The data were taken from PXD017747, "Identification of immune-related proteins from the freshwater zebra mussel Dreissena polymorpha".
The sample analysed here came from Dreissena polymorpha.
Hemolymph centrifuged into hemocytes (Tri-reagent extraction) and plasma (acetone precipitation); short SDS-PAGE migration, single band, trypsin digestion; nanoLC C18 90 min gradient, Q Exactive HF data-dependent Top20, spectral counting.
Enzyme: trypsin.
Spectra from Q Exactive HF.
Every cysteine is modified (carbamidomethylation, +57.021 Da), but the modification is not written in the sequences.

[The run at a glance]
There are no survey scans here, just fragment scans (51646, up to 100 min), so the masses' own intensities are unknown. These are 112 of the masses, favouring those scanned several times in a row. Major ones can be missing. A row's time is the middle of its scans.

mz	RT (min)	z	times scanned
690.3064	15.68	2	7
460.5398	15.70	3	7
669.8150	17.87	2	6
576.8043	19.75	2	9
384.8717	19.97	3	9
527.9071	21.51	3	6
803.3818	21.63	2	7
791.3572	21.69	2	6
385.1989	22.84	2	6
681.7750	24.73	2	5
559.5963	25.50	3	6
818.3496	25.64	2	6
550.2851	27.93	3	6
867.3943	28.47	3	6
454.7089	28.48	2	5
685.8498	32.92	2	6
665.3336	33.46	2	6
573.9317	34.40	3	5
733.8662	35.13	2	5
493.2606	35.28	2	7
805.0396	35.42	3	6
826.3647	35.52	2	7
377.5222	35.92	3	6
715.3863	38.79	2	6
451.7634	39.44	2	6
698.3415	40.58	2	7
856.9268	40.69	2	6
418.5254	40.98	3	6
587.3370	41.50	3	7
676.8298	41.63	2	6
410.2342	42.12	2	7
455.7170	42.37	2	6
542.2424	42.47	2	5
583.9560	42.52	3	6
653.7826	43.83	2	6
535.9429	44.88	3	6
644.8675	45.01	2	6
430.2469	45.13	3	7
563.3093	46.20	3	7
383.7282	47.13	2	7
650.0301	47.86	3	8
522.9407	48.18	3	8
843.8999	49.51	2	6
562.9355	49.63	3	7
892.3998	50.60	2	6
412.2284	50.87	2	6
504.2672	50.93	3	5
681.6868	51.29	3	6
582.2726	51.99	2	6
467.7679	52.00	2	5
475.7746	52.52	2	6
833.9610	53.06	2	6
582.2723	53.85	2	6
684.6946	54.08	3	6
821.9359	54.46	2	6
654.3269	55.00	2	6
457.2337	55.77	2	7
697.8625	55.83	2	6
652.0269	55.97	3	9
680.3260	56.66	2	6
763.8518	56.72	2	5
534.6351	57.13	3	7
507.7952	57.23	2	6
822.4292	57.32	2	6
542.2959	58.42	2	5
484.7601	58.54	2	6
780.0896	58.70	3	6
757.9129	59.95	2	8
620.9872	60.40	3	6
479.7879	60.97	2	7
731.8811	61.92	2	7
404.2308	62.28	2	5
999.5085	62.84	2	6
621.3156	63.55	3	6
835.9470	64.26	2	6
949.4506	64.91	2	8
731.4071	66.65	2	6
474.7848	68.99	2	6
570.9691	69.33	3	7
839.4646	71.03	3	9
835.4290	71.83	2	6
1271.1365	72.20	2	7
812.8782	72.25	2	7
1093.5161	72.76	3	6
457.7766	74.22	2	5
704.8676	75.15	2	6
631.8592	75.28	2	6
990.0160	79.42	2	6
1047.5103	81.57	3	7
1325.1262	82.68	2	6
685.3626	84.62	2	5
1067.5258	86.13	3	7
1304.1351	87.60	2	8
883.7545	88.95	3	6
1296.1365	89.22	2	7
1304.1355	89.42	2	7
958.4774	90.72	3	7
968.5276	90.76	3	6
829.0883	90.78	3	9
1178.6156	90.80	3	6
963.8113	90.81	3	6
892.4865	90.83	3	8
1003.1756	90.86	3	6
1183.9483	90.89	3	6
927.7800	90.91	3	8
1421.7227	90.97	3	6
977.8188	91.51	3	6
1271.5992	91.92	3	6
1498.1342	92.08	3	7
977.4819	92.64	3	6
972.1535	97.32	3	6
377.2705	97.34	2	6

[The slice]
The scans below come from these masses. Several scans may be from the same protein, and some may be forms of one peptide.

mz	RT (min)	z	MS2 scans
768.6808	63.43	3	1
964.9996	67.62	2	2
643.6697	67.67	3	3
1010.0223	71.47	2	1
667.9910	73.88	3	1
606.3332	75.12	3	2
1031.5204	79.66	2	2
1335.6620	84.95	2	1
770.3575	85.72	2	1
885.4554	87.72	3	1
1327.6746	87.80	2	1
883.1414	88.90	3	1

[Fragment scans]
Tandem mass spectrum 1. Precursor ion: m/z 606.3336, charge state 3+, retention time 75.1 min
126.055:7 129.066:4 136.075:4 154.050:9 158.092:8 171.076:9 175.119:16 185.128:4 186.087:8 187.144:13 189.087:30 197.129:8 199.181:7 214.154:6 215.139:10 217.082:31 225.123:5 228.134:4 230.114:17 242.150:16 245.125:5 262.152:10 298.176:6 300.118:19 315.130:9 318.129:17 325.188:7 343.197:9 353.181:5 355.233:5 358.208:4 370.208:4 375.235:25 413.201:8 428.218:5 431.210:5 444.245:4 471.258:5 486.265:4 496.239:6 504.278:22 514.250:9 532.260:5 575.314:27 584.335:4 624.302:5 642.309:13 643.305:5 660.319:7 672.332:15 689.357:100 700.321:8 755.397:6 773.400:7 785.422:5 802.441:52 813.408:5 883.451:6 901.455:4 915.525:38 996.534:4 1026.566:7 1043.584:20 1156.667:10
Hits: {"SETLTQLQLIN[+0.9840]AEINK with an M+1 precursor": "50%", "SETLTQLQLINAEIN[+0.9840]K with an M+1 precursor": "35%", "something else": "15%"}
Matched peaks (top candidate):
internal TL-28 187.144
a2 189.087
internal TL-18 197.129
internal QL-28 214.154
internal TL 215.139
b2 217.082
internal IN 228.134
internal TQ 230.114
internal QL 242.150
b3-18 300.118
b3 318.129
internal LTQ-18 325.188
internal LTQ 343.197
internal LQL 355.233
internal QLQ 370.208
b4-18 413.201
b4 431.210
internal TLTQ 444.245
internal TQLQ 471.258
y4-17 486.265
b5-18 514.250
b5 532.260
b6-18 642.309
b6-17 643.305
b6 660.319
y6-17 672.332
y6 689.357
b7-18 755.397
b7 773.400
y7 802.441
b8-18 883.451
b8 901.455
y8 915.525
b9-18 996.534
y9-17 1026.566
y9 1043.584
y10 1156.667

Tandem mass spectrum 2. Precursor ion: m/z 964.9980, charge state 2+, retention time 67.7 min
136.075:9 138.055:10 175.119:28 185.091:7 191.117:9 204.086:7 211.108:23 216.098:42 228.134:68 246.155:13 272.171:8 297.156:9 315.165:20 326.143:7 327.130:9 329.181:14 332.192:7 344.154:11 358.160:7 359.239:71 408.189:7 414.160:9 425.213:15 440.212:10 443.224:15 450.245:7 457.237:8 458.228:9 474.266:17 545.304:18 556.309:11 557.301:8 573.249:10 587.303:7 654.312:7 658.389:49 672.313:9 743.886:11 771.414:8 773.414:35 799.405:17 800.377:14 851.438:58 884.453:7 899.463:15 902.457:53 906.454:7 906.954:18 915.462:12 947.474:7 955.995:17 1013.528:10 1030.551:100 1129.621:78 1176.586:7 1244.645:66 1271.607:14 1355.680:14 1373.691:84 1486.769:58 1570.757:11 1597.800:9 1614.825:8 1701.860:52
Hits: {"VQSQLEDVKEDLADIAR": "99%"}
Matched peaks:
y1 175.119
b2-17 211.108
internal QS 216.098
b2 228.134
y2 246.155
b3-18 297.156
b3 315.165
internal QSQ-18 326.143
internal SQL 329.181
internal QSQ 344.154
internal LED 358.160
y3 359.239
b4-18 425.213
b4 443.224
y4-17 457.237
y4 474.266
y5 545.304
b5 556.309
y6 658.389
y13^2 743.886
y7 773.414
y14-17^2 799.405
b7 800.377
y15^2 851.438
y8-18 884.453
y8 902.457
y16-18^2 906.454
y16-17^2 906.954
y16^2 915.462
precursor-18^2 955.995
y9-17 1013.528
y9 1030.551
y10 1129.621
y11 1244.645
b11 1271.607
y12-18 1355.680
y12 1373.691
y13 1486.769
b14 1570.757
y14-17 1597.800
y14 1614.825
y15 1701.860

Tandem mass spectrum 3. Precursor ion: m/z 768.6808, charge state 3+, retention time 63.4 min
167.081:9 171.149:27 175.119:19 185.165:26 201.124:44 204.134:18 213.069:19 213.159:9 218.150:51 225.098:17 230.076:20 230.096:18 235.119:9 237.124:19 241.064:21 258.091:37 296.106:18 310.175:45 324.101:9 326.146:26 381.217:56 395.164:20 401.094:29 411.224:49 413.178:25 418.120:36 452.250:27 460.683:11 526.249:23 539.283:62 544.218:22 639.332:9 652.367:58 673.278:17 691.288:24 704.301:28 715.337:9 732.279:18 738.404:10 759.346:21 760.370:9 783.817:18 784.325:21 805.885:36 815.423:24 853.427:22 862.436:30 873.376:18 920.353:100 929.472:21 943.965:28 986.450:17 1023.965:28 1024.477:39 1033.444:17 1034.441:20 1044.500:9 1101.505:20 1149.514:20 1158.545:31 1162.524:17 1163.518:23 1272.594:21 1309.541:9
Hits: {"CPCYLGSRDDVQDVIDTYK": "99%"}
Matched peaks:
a2 230.096
b2 258.091
y2 310.175
y3 411.224
b3 418.120
y4 526.249
y5 639.332
y18^3 715.337
y6 738.404
b13^2 783.817
b13^2 M+1 784.325
y14^2 805.885
y7 853.427
y15^2 862.436
y16^2 943.965
y17^2 1023.965
Further peaks fit a co-eluting peptide: TSHSMFGGDLNGGDNYLSAYAK [z=3] - y2 218.150, b3 326.146, b4 413.178, y4 452.250, y5 539.283, b5 544.218, y6 652.367, b6 691.288, y7 815.423, b9 920.353, y8 929.472, b10 1033.444, y9 1044.500, y11 1158.545

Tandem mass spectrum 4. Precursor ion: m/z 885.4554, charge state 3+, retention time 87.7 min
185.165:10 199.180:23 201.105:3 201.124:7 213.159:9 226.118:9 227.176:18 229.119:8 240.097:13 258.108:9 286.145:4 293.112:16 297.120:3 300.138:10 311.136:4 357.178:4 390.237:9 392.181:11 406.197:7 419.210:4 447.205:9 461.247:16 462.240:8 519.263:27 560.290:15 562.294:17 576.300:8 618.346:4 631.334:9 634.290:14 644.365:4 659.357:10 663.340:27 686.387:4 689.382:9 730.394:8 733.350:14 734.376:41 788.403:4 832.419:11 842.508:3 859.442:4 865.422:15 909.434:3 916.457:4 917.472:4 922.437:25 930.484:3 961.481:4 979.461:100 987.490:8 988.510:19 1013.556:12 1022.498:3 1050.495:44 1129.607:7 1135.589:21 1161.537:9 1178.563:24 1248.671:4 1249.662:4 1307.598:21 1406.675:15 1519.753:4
Hits: {"LLYEVAPMAFLVEQAGGMATTGTQR": "90%"}
Matched peaks:
internal LV-28 185.165
a2 199.180
internal EV-28 201.124
internal LV 213.159
b2 227.176
internal EV 229.119
internal EQ-18 240.097
internal EQ 258.108
y2-17 286.145
internal YE 293.112
internal APM 300.138
internal VEQ 357.178
b3 390.237
internal YEV 392.181
internal LYE 406.197
internal PMAF 447.205
y4 461.247
internal PMAFL 560.290
y5 562.294
b5 618.346
internal PMAFLV 659.357
y6 663.340
b6 689.382
y7 734.376
y8 865.422
b8 917.472
y9 922.437
y10 979.461
b9 988.510
y11 1050.495
b10 1135.589
y12-17 1161.537
y12 1178.563
b11 1248.671
y13 1307.598
y14 1406.675
y15 1519.753

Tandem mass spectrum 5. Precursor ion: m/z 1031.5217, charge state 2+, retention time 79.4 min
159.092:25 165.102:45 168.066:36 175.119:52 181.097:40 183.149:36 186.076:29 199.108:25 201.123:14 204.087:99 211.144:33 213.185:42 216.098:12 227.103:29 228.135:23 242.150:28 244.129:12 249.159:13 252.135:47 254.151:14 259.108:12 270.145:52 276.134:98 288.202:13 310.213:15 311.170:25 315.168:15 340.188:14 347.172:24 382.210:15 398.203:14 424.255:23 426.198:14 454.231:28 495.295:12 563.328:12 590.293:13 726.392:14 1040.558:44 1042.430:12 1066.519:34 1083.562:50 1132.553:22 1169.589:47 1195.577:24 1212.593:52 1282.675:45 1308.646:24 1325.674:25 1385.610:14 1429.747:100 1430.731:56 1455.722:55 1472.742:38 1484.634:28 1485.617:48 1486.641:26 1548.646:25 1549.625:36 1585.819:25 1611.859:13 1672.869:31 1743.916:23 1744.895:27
Hits: {"FQASGVFLEGEK[+43.0058]YQFLR": "85%", "something else": "15%"}
Matched peaks:
y1 175.119
internal ASG 216.098
internal SGV 244.129
b2-17 259.108
b2 276.134
y2 288.202
internal ASGV 315.168
b3 347.172
y4 563.328
b6 590.293
y5 726.392
y8-17 1066.519
y8 1083.562
y9-17 1195.577
y9 1212.593
y10-17 1308.646
y10 1325.674
y11-17 1455.722
y11 1472.742

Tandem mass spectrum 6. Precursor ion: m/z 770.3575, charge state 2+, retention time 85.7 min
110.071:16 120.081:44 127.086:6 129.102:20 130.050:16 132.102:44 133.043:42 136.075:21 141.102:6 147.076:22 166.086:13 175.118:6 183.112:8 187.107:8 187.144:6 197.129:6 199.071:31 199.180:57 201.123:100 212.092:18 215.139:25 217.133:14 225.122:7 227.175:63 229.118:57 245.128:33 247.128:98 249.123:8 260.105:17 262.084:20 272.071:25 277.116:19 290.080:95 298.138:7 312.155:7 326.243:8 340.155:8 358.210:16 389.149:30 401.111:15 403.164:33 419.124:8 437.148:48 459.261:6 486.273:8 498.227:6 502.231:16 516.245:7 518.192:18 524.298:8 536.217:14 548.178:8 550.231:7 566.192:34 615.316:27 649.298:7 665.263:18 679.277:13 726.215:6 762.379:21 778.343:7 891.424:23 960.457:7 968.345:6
Hits: {"IIVCEFECELDI": "99%"}
Matched peaks:
immonium F 120.081
y1 132.102
immonium C(cam) 133.043
a2 199.180
b2 227.175
y2-18 229.118
y2 247.128
b3 326.243
internal VCE 389.149
internal ECE-18 401.111
internal CEL 403.164
internal ECE 419.124
internal CEF 437.148
b4 486.273
internal IVCE 502.231
internal CELD 518.192
internal VCEF 536.217
internal CEFE 566.192
b5 615.316
b6 762.379
b7 891.424

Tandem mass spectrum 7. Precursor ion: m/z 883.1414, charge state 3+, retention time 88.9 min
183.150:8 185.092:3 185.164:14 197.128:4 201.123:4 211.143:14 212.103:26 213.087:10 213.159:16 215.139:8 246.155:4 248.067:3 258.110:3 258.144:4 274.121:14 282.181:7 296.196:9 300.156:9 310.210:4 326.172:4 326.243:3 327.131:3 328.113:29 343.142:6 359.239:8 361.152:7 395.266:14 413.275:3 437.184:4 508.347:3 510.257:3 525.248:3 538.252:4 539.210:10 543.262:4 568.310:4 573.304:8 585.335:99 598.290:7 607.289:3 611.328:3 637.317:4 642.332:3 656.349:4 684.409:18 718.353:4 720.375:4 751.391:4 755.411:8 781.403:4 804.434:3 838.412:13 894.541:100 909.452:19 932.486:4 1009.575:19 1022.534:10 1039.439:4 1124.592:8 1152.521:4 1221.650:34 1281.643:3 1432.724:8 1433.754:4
Hits: {"VLLSICSLLTDPNPDDPLVPEIAR": "99%"}
Matched peaks:
internal PL-28 183.150
internal DP-28 185.092
a2 185.164
internal VP 197.128
internal LS 201.123
internal PL 211.143
internal PN 212.103
internal DP 213.087
b2 213.159
internal LT 215.139
y2 246.155
internal CS 248.067
internal PLV 310.210
internal DPL 326.172
b3 326.243
internal DPN 327.131
internal PDD 328.113
internal SIC-18 343.142
y3 359.239
internal SIC 361.152
b4-18 395.266
b4 413.275
b5-18 508.347
internal PDDPL 538.252
internal PNPDD 539.210
y5-17 568.310
y5 585.335
y11^2 611.328
internal PDDPLV 637.317
y6 684.409
b7-18 755.411
y8 894.541
y9 1009.575
y10 1124.592
y11 1221.650
y13 1432.724
Further peaks fit a co-eluting peptide: LCYVALDFEQEMQIASTSSSLEK [z=3] - b2 274.121, b3 437.184, b5 607.289, b6 720.375, y8 838.412, y9 909.452, y10 1022.534

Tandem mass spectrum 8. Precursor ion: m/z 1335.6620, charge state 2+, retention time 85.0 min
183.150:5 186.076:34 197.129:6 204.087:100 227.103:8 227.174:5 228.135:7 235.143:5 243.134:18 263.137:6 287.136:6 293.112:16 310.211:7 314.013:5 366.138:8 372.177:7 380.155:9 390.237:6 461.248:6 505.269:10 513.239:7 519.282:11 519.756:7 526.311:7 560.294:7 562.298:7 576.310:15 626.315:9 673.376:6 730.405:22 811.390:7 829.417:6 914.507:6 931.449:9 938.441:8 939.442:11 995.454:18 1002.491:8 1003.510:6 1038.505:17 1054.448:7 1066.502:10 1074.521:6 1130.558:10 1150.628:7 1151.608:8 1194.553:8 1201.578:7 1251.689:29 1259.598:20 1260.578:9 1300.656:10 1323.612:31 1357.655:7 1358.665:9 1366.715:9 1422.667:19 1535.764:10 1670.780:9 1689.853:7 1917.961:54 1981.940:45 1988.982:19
Relative to scan 4, this peptide measures about 15.97 Da heavier. Shared peaks include scan 4's b2, b3, y4 and y5. Shifted by that mass: scan 4's y12 to 1194.553, y14 to 1422.667.
Hits: {"LLYEVAPMAFLVEQAGGM[+15.9949]ATTGTQR": "99%"}
Matched peaks:
b2 227.174
internal GTQ 287.136
b3 390.237
y4 461.248
internal LYEV 505.269
b4 519.282
internal PMAFL 560.294
y5 562.298
y9 938.441
y10 995.454
y11 1066.502
y12-64 1130.558
y12 1194.553
y13-64 1259.598
y13 1323.612
y14-64 1358.665
y14 1422.667
y15 1535.764
y17-64 1689.853
y19-64 1917.961
y19 1981.940
y20-64 1988.982

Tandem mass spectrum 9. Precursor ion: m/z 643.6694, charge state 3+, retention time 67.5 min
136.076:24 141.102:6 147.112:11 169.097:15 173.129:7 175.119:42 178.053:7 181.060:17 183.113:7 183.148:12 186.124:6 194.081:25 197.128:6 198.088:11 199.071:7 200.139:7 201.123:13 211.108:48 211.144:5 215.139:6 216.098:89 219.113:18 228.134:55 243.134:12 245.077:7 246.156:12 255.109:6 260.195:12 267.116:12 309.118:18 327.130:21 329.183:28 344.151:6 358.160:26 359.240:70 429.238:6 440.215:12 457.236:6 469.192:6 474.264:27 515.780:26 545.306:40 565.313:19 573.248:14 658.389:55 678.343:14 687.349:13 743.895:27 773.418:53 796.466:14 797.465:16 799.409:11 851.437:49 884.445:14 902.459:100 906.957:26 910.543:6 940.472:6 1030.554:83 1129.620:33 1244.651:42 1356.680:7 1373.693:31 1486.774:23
The same neutral mass as scan 2, at another charge and at about the same time. Shared peaks include that scan's y8, y9, y10, y11, y12, y13, y13^2 and y15^2.
Hits: {"VQSQLEDVKEDLADIAR": "99%"}
Matched peaks:
y1 175.119
internal QS-18 198.088
a2 200.139
b2-17 211.108
internal LE-28 215.139
internal QS 216.098
b2 228.134
internal LE 243.134
internal ED 245.077
y2 246.156
internal SQL 329.183
internal LED 358.160
y3 359.240
y4-17 457.236
y4 474.264
y9^2 515.780
y5 545.306
y10^2 565.313
y6 658.389
y12-18^2 678.343
y12^2 687.349
y13^2 743.895
y7 773.418
y14-17^2 799.409
y15^2 851.437
y8-18 884.445
y8 902.459
y16-17^2 906.957
y9 1030.554
y10 1129.620
y11 1244.651
y12 1373.693
y13 1486.774

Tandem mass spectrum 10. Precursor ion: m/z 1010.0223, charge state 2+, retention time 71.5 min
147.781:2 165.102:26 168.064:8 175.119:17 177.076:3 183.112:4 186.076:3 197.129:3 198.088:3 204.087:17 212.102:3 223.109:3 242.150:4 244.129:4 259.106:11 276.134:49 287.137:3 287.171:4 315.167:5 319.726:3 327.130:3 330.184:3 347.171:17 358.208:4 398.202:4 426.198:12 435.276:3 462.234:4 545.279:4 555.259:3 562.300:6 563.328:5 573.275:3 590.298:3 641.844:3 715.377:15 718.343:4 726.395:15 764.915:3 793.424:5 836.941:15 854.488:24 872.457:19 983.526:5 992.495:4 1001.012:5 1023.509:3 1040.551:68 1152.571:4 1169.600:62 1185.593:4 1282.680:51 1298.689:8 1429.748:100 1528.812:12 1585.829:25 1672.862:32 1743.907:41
Relative to scan 5, this peptide measures about 43.00 Da lighter. The peaks in common include scan 5's b2, b3, b6, y1, y4 and y5. Shifted by that mass: scan 5's y8 to 1040.551, y9 to 1169.600, y10 to 1282.680, y11 to 1429.748.
Hits: {"FQASGVFLEGEKYQFLR": "99%"}
Matched peaks:
y1 175.119
internal SGV 244.129
b2-17 259.106
b2 276.134
internal QAS 287.137
internal GEK 315.167
b3 347.171
y3 435.276
a6 562.300
y4 563.328
b6-17 573.275
b6 590.298
y10^2 641.844
y11^2 715.377
y5 726.395
y12^2 764.915
y13^2 793.424
y14^2 836.941
y6 854.488
y15^2 872.457
y7 983.526
precursor-18^2 1001.012
y8 1040.551
y9-17 1152.571
y9 1169.600
y10 1282.680
y11 1429.748
y12 1528.812
y13 1585.829
y14 1672.862
y15 1743.907

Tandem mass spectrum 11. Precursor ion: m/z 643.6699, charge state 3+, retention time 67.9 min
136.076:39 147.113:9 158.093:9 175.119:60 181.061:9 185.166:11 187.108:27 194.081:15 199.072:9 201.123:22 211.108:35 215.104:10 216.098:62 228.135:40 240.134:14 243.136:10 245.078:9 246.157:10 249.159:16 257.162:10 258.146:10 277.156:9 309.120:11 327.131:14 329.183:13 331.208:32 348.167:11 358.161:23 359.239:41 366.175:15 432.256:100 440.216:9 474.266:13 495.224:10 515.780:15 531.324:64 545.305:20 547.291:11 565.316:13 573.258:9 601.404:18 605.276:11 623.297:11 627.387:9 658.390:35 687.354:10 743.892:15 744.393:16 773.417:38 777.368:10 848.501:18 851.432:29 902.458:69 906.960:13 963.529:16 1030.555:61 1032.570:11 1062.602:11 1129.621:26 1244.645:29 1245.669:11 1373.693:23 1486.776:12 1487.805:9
Same precursor as scan 9 and at about the same time. The peaks in common include that scan's y10, y10^2, y11, y12, y12^2, y13, y13^2 and y15^2.
Hits: {"VQSQLEDVKEDLADIAR": "99%"}
Matched peaks:
y1-17 158.093
y1 175.119
internal DV-28 187.108
b2-17 211.108
internal DV 215.104
internal QS 216.098
b2 228.135
internal KE-18 240.134
internal LE 243.136
internal ED 245.078
y2 246.157
internal KE 258.146
internal SQL 329.183
internal LED 358.161
y3 359.239
y4 474.266
y9^2 515.780
y5 545.305
y10^2 565.316
y6 658.390
y12^2 687.354
y13^2 743.892
y13^2 M+1 744.393
y7 773.417
b14-17^2 777.368
y15^2 851.432
y8 902.458
y16-17^2 906.960
y9 1030.555
y10 1129.621
y11 1244.645
y12 1373.693
y13 1486.776

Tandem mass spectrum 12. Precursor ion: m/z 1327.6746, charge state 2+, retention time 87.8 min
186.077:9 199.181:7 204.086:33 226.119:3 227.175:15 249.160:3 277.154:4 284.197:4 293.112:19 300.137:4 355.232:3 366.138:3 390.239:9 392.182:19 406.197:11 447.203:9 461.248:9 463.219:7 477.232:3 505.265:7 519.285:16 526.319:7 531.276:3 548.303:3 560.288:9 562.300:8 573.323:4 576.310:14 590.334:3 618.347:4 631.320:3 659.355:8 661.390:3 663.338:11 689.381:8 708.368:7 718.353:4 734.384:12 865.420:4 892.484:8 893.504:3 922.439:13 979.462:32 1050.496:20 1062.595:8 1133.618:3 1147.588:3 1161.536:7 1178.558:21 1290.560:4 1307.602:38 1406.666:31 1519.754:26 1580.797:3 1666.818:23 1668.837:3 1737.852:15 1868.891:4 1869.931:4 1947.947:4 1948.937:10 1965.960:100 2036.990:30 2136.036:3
The same neutral mass as scan 4, in a different charge state and at about the same time. Shared peaks include that scan's y8, y9, y10, y11, y12, y13, y14 and y15.
Hits: {"LLYEVAPMAFLVEQAGGMATTGTQR": "99%"}
Matched peaks:
a2 199.181
b2 227.175
internal LY-28 249.160
internal LY 277.154
internal YE 293.112
internal APM 300.137
b3 390.239
internal YEV 392.182
internal LYE 406.197
internal PMAF 447.203
y4 461.248
internal YEVA 463.219
internal LYEV 505.265
b4 519.285
internal PMAFL 560.288
y5 562.300
b5 618.347
internal PMAFLV 659.355
a6 661.390
y6 663.338
b6 689.381
y7 734.384
y8 865.420
y9 922.439
y10 979.462
y11 1050.496
y12-17 1161.536
y12 1178.558
y13-17 1290.560
y13 1307.602
y14 1406.666
y15 1519.754
y16 1666.818
y17 1737.852
y18 1868.891
y19-18 1947.947
y19-17 1948.937
y19 1965.960
y20 2036.990
y21 2136.036

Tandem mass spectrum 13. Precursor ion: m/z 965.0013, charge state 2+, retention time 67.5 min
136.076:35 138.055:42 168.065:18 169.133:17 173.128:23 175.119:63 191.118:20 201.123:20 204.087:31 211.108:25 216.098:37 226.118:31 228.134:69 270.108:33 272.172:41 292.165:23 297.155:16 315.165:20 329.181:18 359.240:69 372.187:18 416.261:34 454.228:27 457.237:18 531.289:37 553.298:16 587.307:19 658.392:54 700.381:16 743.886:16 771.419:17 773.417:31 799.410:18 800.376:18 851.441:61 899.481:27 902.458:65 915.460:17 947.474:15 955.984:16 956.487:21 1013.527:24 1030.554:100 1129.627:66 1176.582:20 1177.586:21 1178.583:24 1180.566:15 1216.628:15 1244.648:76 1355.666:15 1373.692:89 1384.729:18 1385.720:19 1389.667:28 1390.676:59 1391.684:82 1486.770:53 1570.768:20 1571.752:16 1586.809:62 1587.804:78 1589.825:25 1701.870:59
The same neutral mass as scan 11, in a different charge state and at about the same time. Shared peaks include that scan's y8, y9, y10, y11, y12, y13, y13^2 and y15^2.
Hits: {"VQSQLEDVKEDLADIAR": "99%"}
Matched peaks:
y1 175.119
b2-17 211.108
internal QS 216.098
b2 228.134
b3-18 297.155
b3 315.165
internal SQL 329.181
y3 359.240
y4-17 457.237
y6 658.392
y13^2 743.886
y7 773.417
y14-17^2 799.410
b7 800.376
y15^2 851.441
y8 902.458
y16^2 915.460
precursor-18^2 955.984
precursor-17^2 956.487
y9-17 1013.527
y9 1030.554
y10 1129.627
y11 1244.648
y12-18 1355.666
y12 1373.692
y13 1486.770
b14 1570.768
y15 1701.870

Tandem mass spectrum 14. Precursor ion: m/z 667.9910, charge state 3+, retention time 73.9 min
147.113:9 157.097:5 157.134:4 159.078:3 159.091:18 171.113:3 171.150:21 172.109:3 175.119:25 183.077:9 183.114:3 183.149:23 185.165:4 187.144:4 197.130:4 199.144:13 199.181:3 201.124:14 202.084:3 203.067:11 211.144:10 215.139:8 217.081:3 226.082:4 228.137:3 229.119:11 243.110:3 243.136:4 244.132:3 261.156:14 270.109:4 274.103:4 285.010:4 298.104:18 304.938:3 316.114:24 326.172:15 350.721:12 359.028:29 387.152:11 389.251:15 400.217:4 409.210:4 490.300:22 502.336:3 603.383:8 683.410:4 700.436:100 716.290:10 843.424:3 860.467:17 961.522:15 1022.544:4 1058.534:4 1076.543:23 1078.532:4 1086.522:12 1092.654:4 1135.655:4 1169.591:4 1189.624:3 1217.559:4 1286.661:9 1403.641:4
Hits: {"[+42.0106]-ASDAQNSPIDTCPITLTR": "99%"}
Matched peaks:
y1 175.119
b2-18 183.077
internal PI-28 183.149
internal IT-28 187.144
internal IT-18 197.130
internal ID-28 201.124
internal NS 202.084
internal SD 203.067
internal PI 211.144
internal IT 215.139
internal DT 217.081
internal ID 229.119
internal QN 243.110
internal SDA 274.103
b3-18 298.104
b3 316.114
internal PID 326.172
y6^2 350.721
b4 387.152
y3 389.251
y4 490.300
y5 603.383
y6-17 683.410
y6 700.436
b7 716.290
y7 860.467
y8 961.522
y9-18 1058.534
y9 1076.543
y10 1189.624

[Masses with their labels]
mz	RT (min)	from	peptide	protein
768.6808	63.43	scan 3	CPCYLGSRDDVQDVIDTYK	Fructose-1,6-bisphosphatase isozyme 2 (A0A9D4QM95)
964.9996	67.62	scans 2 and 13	VQSQLEDVKEDLADIAR	C-type lectin domain-containing protein (A0A9D4LK64)
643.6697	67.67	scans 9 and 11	VQSQLEDVKEDLADIAR	C-type lectin domain-containing protein (A0A9D4LK64)
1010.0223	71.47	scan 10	FQASGVFLEGEKYQFLR	Profilin (A0A9D4I3M4)
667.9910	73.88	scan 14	[+42.0106]-ASDAQNSPIDTCPITLTR	Fructose-1,6-bisphosphatase isozyme 2 (A0A9D4QM95)
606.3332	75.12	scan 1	SETLTQLQLIN[+0.9840]AEINK with an M+1 precursor (uncertain)	C-type lectin domain-containing protein (A0A9D4LK64)
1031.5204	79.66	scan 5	FQASGVFLEGEK[+43.0058]YQFLR	Profilin (A0A9D4I3M4)
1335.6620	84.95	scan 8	LLYEVAPMAFLVEQAGGM[+15.9949]ATTGTQR	Fructose-1,6-bisphosphatase isozyme 2 (A0A9D4QM95)
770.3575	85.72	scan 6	IIVCEFECELDI	C-type lectin domain-containing protein (A0A9D4LK64)
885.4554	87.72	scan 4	LLYEVAPMAFLVEQAGGMATTGTQR	Fructose-1,6-bisphosphatase isozyme 2 (A0A9D4QM95)
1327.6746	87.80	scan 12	LLYEVAPMAFLVEQAGGMATTGTQR	Fructose-1,6-bisphosphatase isozyme 2 (A0A9D4QM95)
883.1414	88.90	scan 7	VLLSICSLLTDPNPDDPLVPEIAR	E2 ubiquitin-conjugating enzyme (A0A9D4M7F2)

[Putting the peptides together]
- Scans 1, 2, 6, 9, 11 and 13: 3 peptides of C-type lectin domain-containing protein (DPMN_100949, A0A9D4LK64). These scans cover residues 113-129, 135-150 and 356-367 of its 367 residues.
- Scans 3, 4, 8, 12 and 14: 3 peptides of Fructose-1,6-bisphosphatase isozyme 2 (DPMN_109708, A0A9D4QM95). These scans cover residues 2-19, 281-305 and 318-336 of its 340 residues.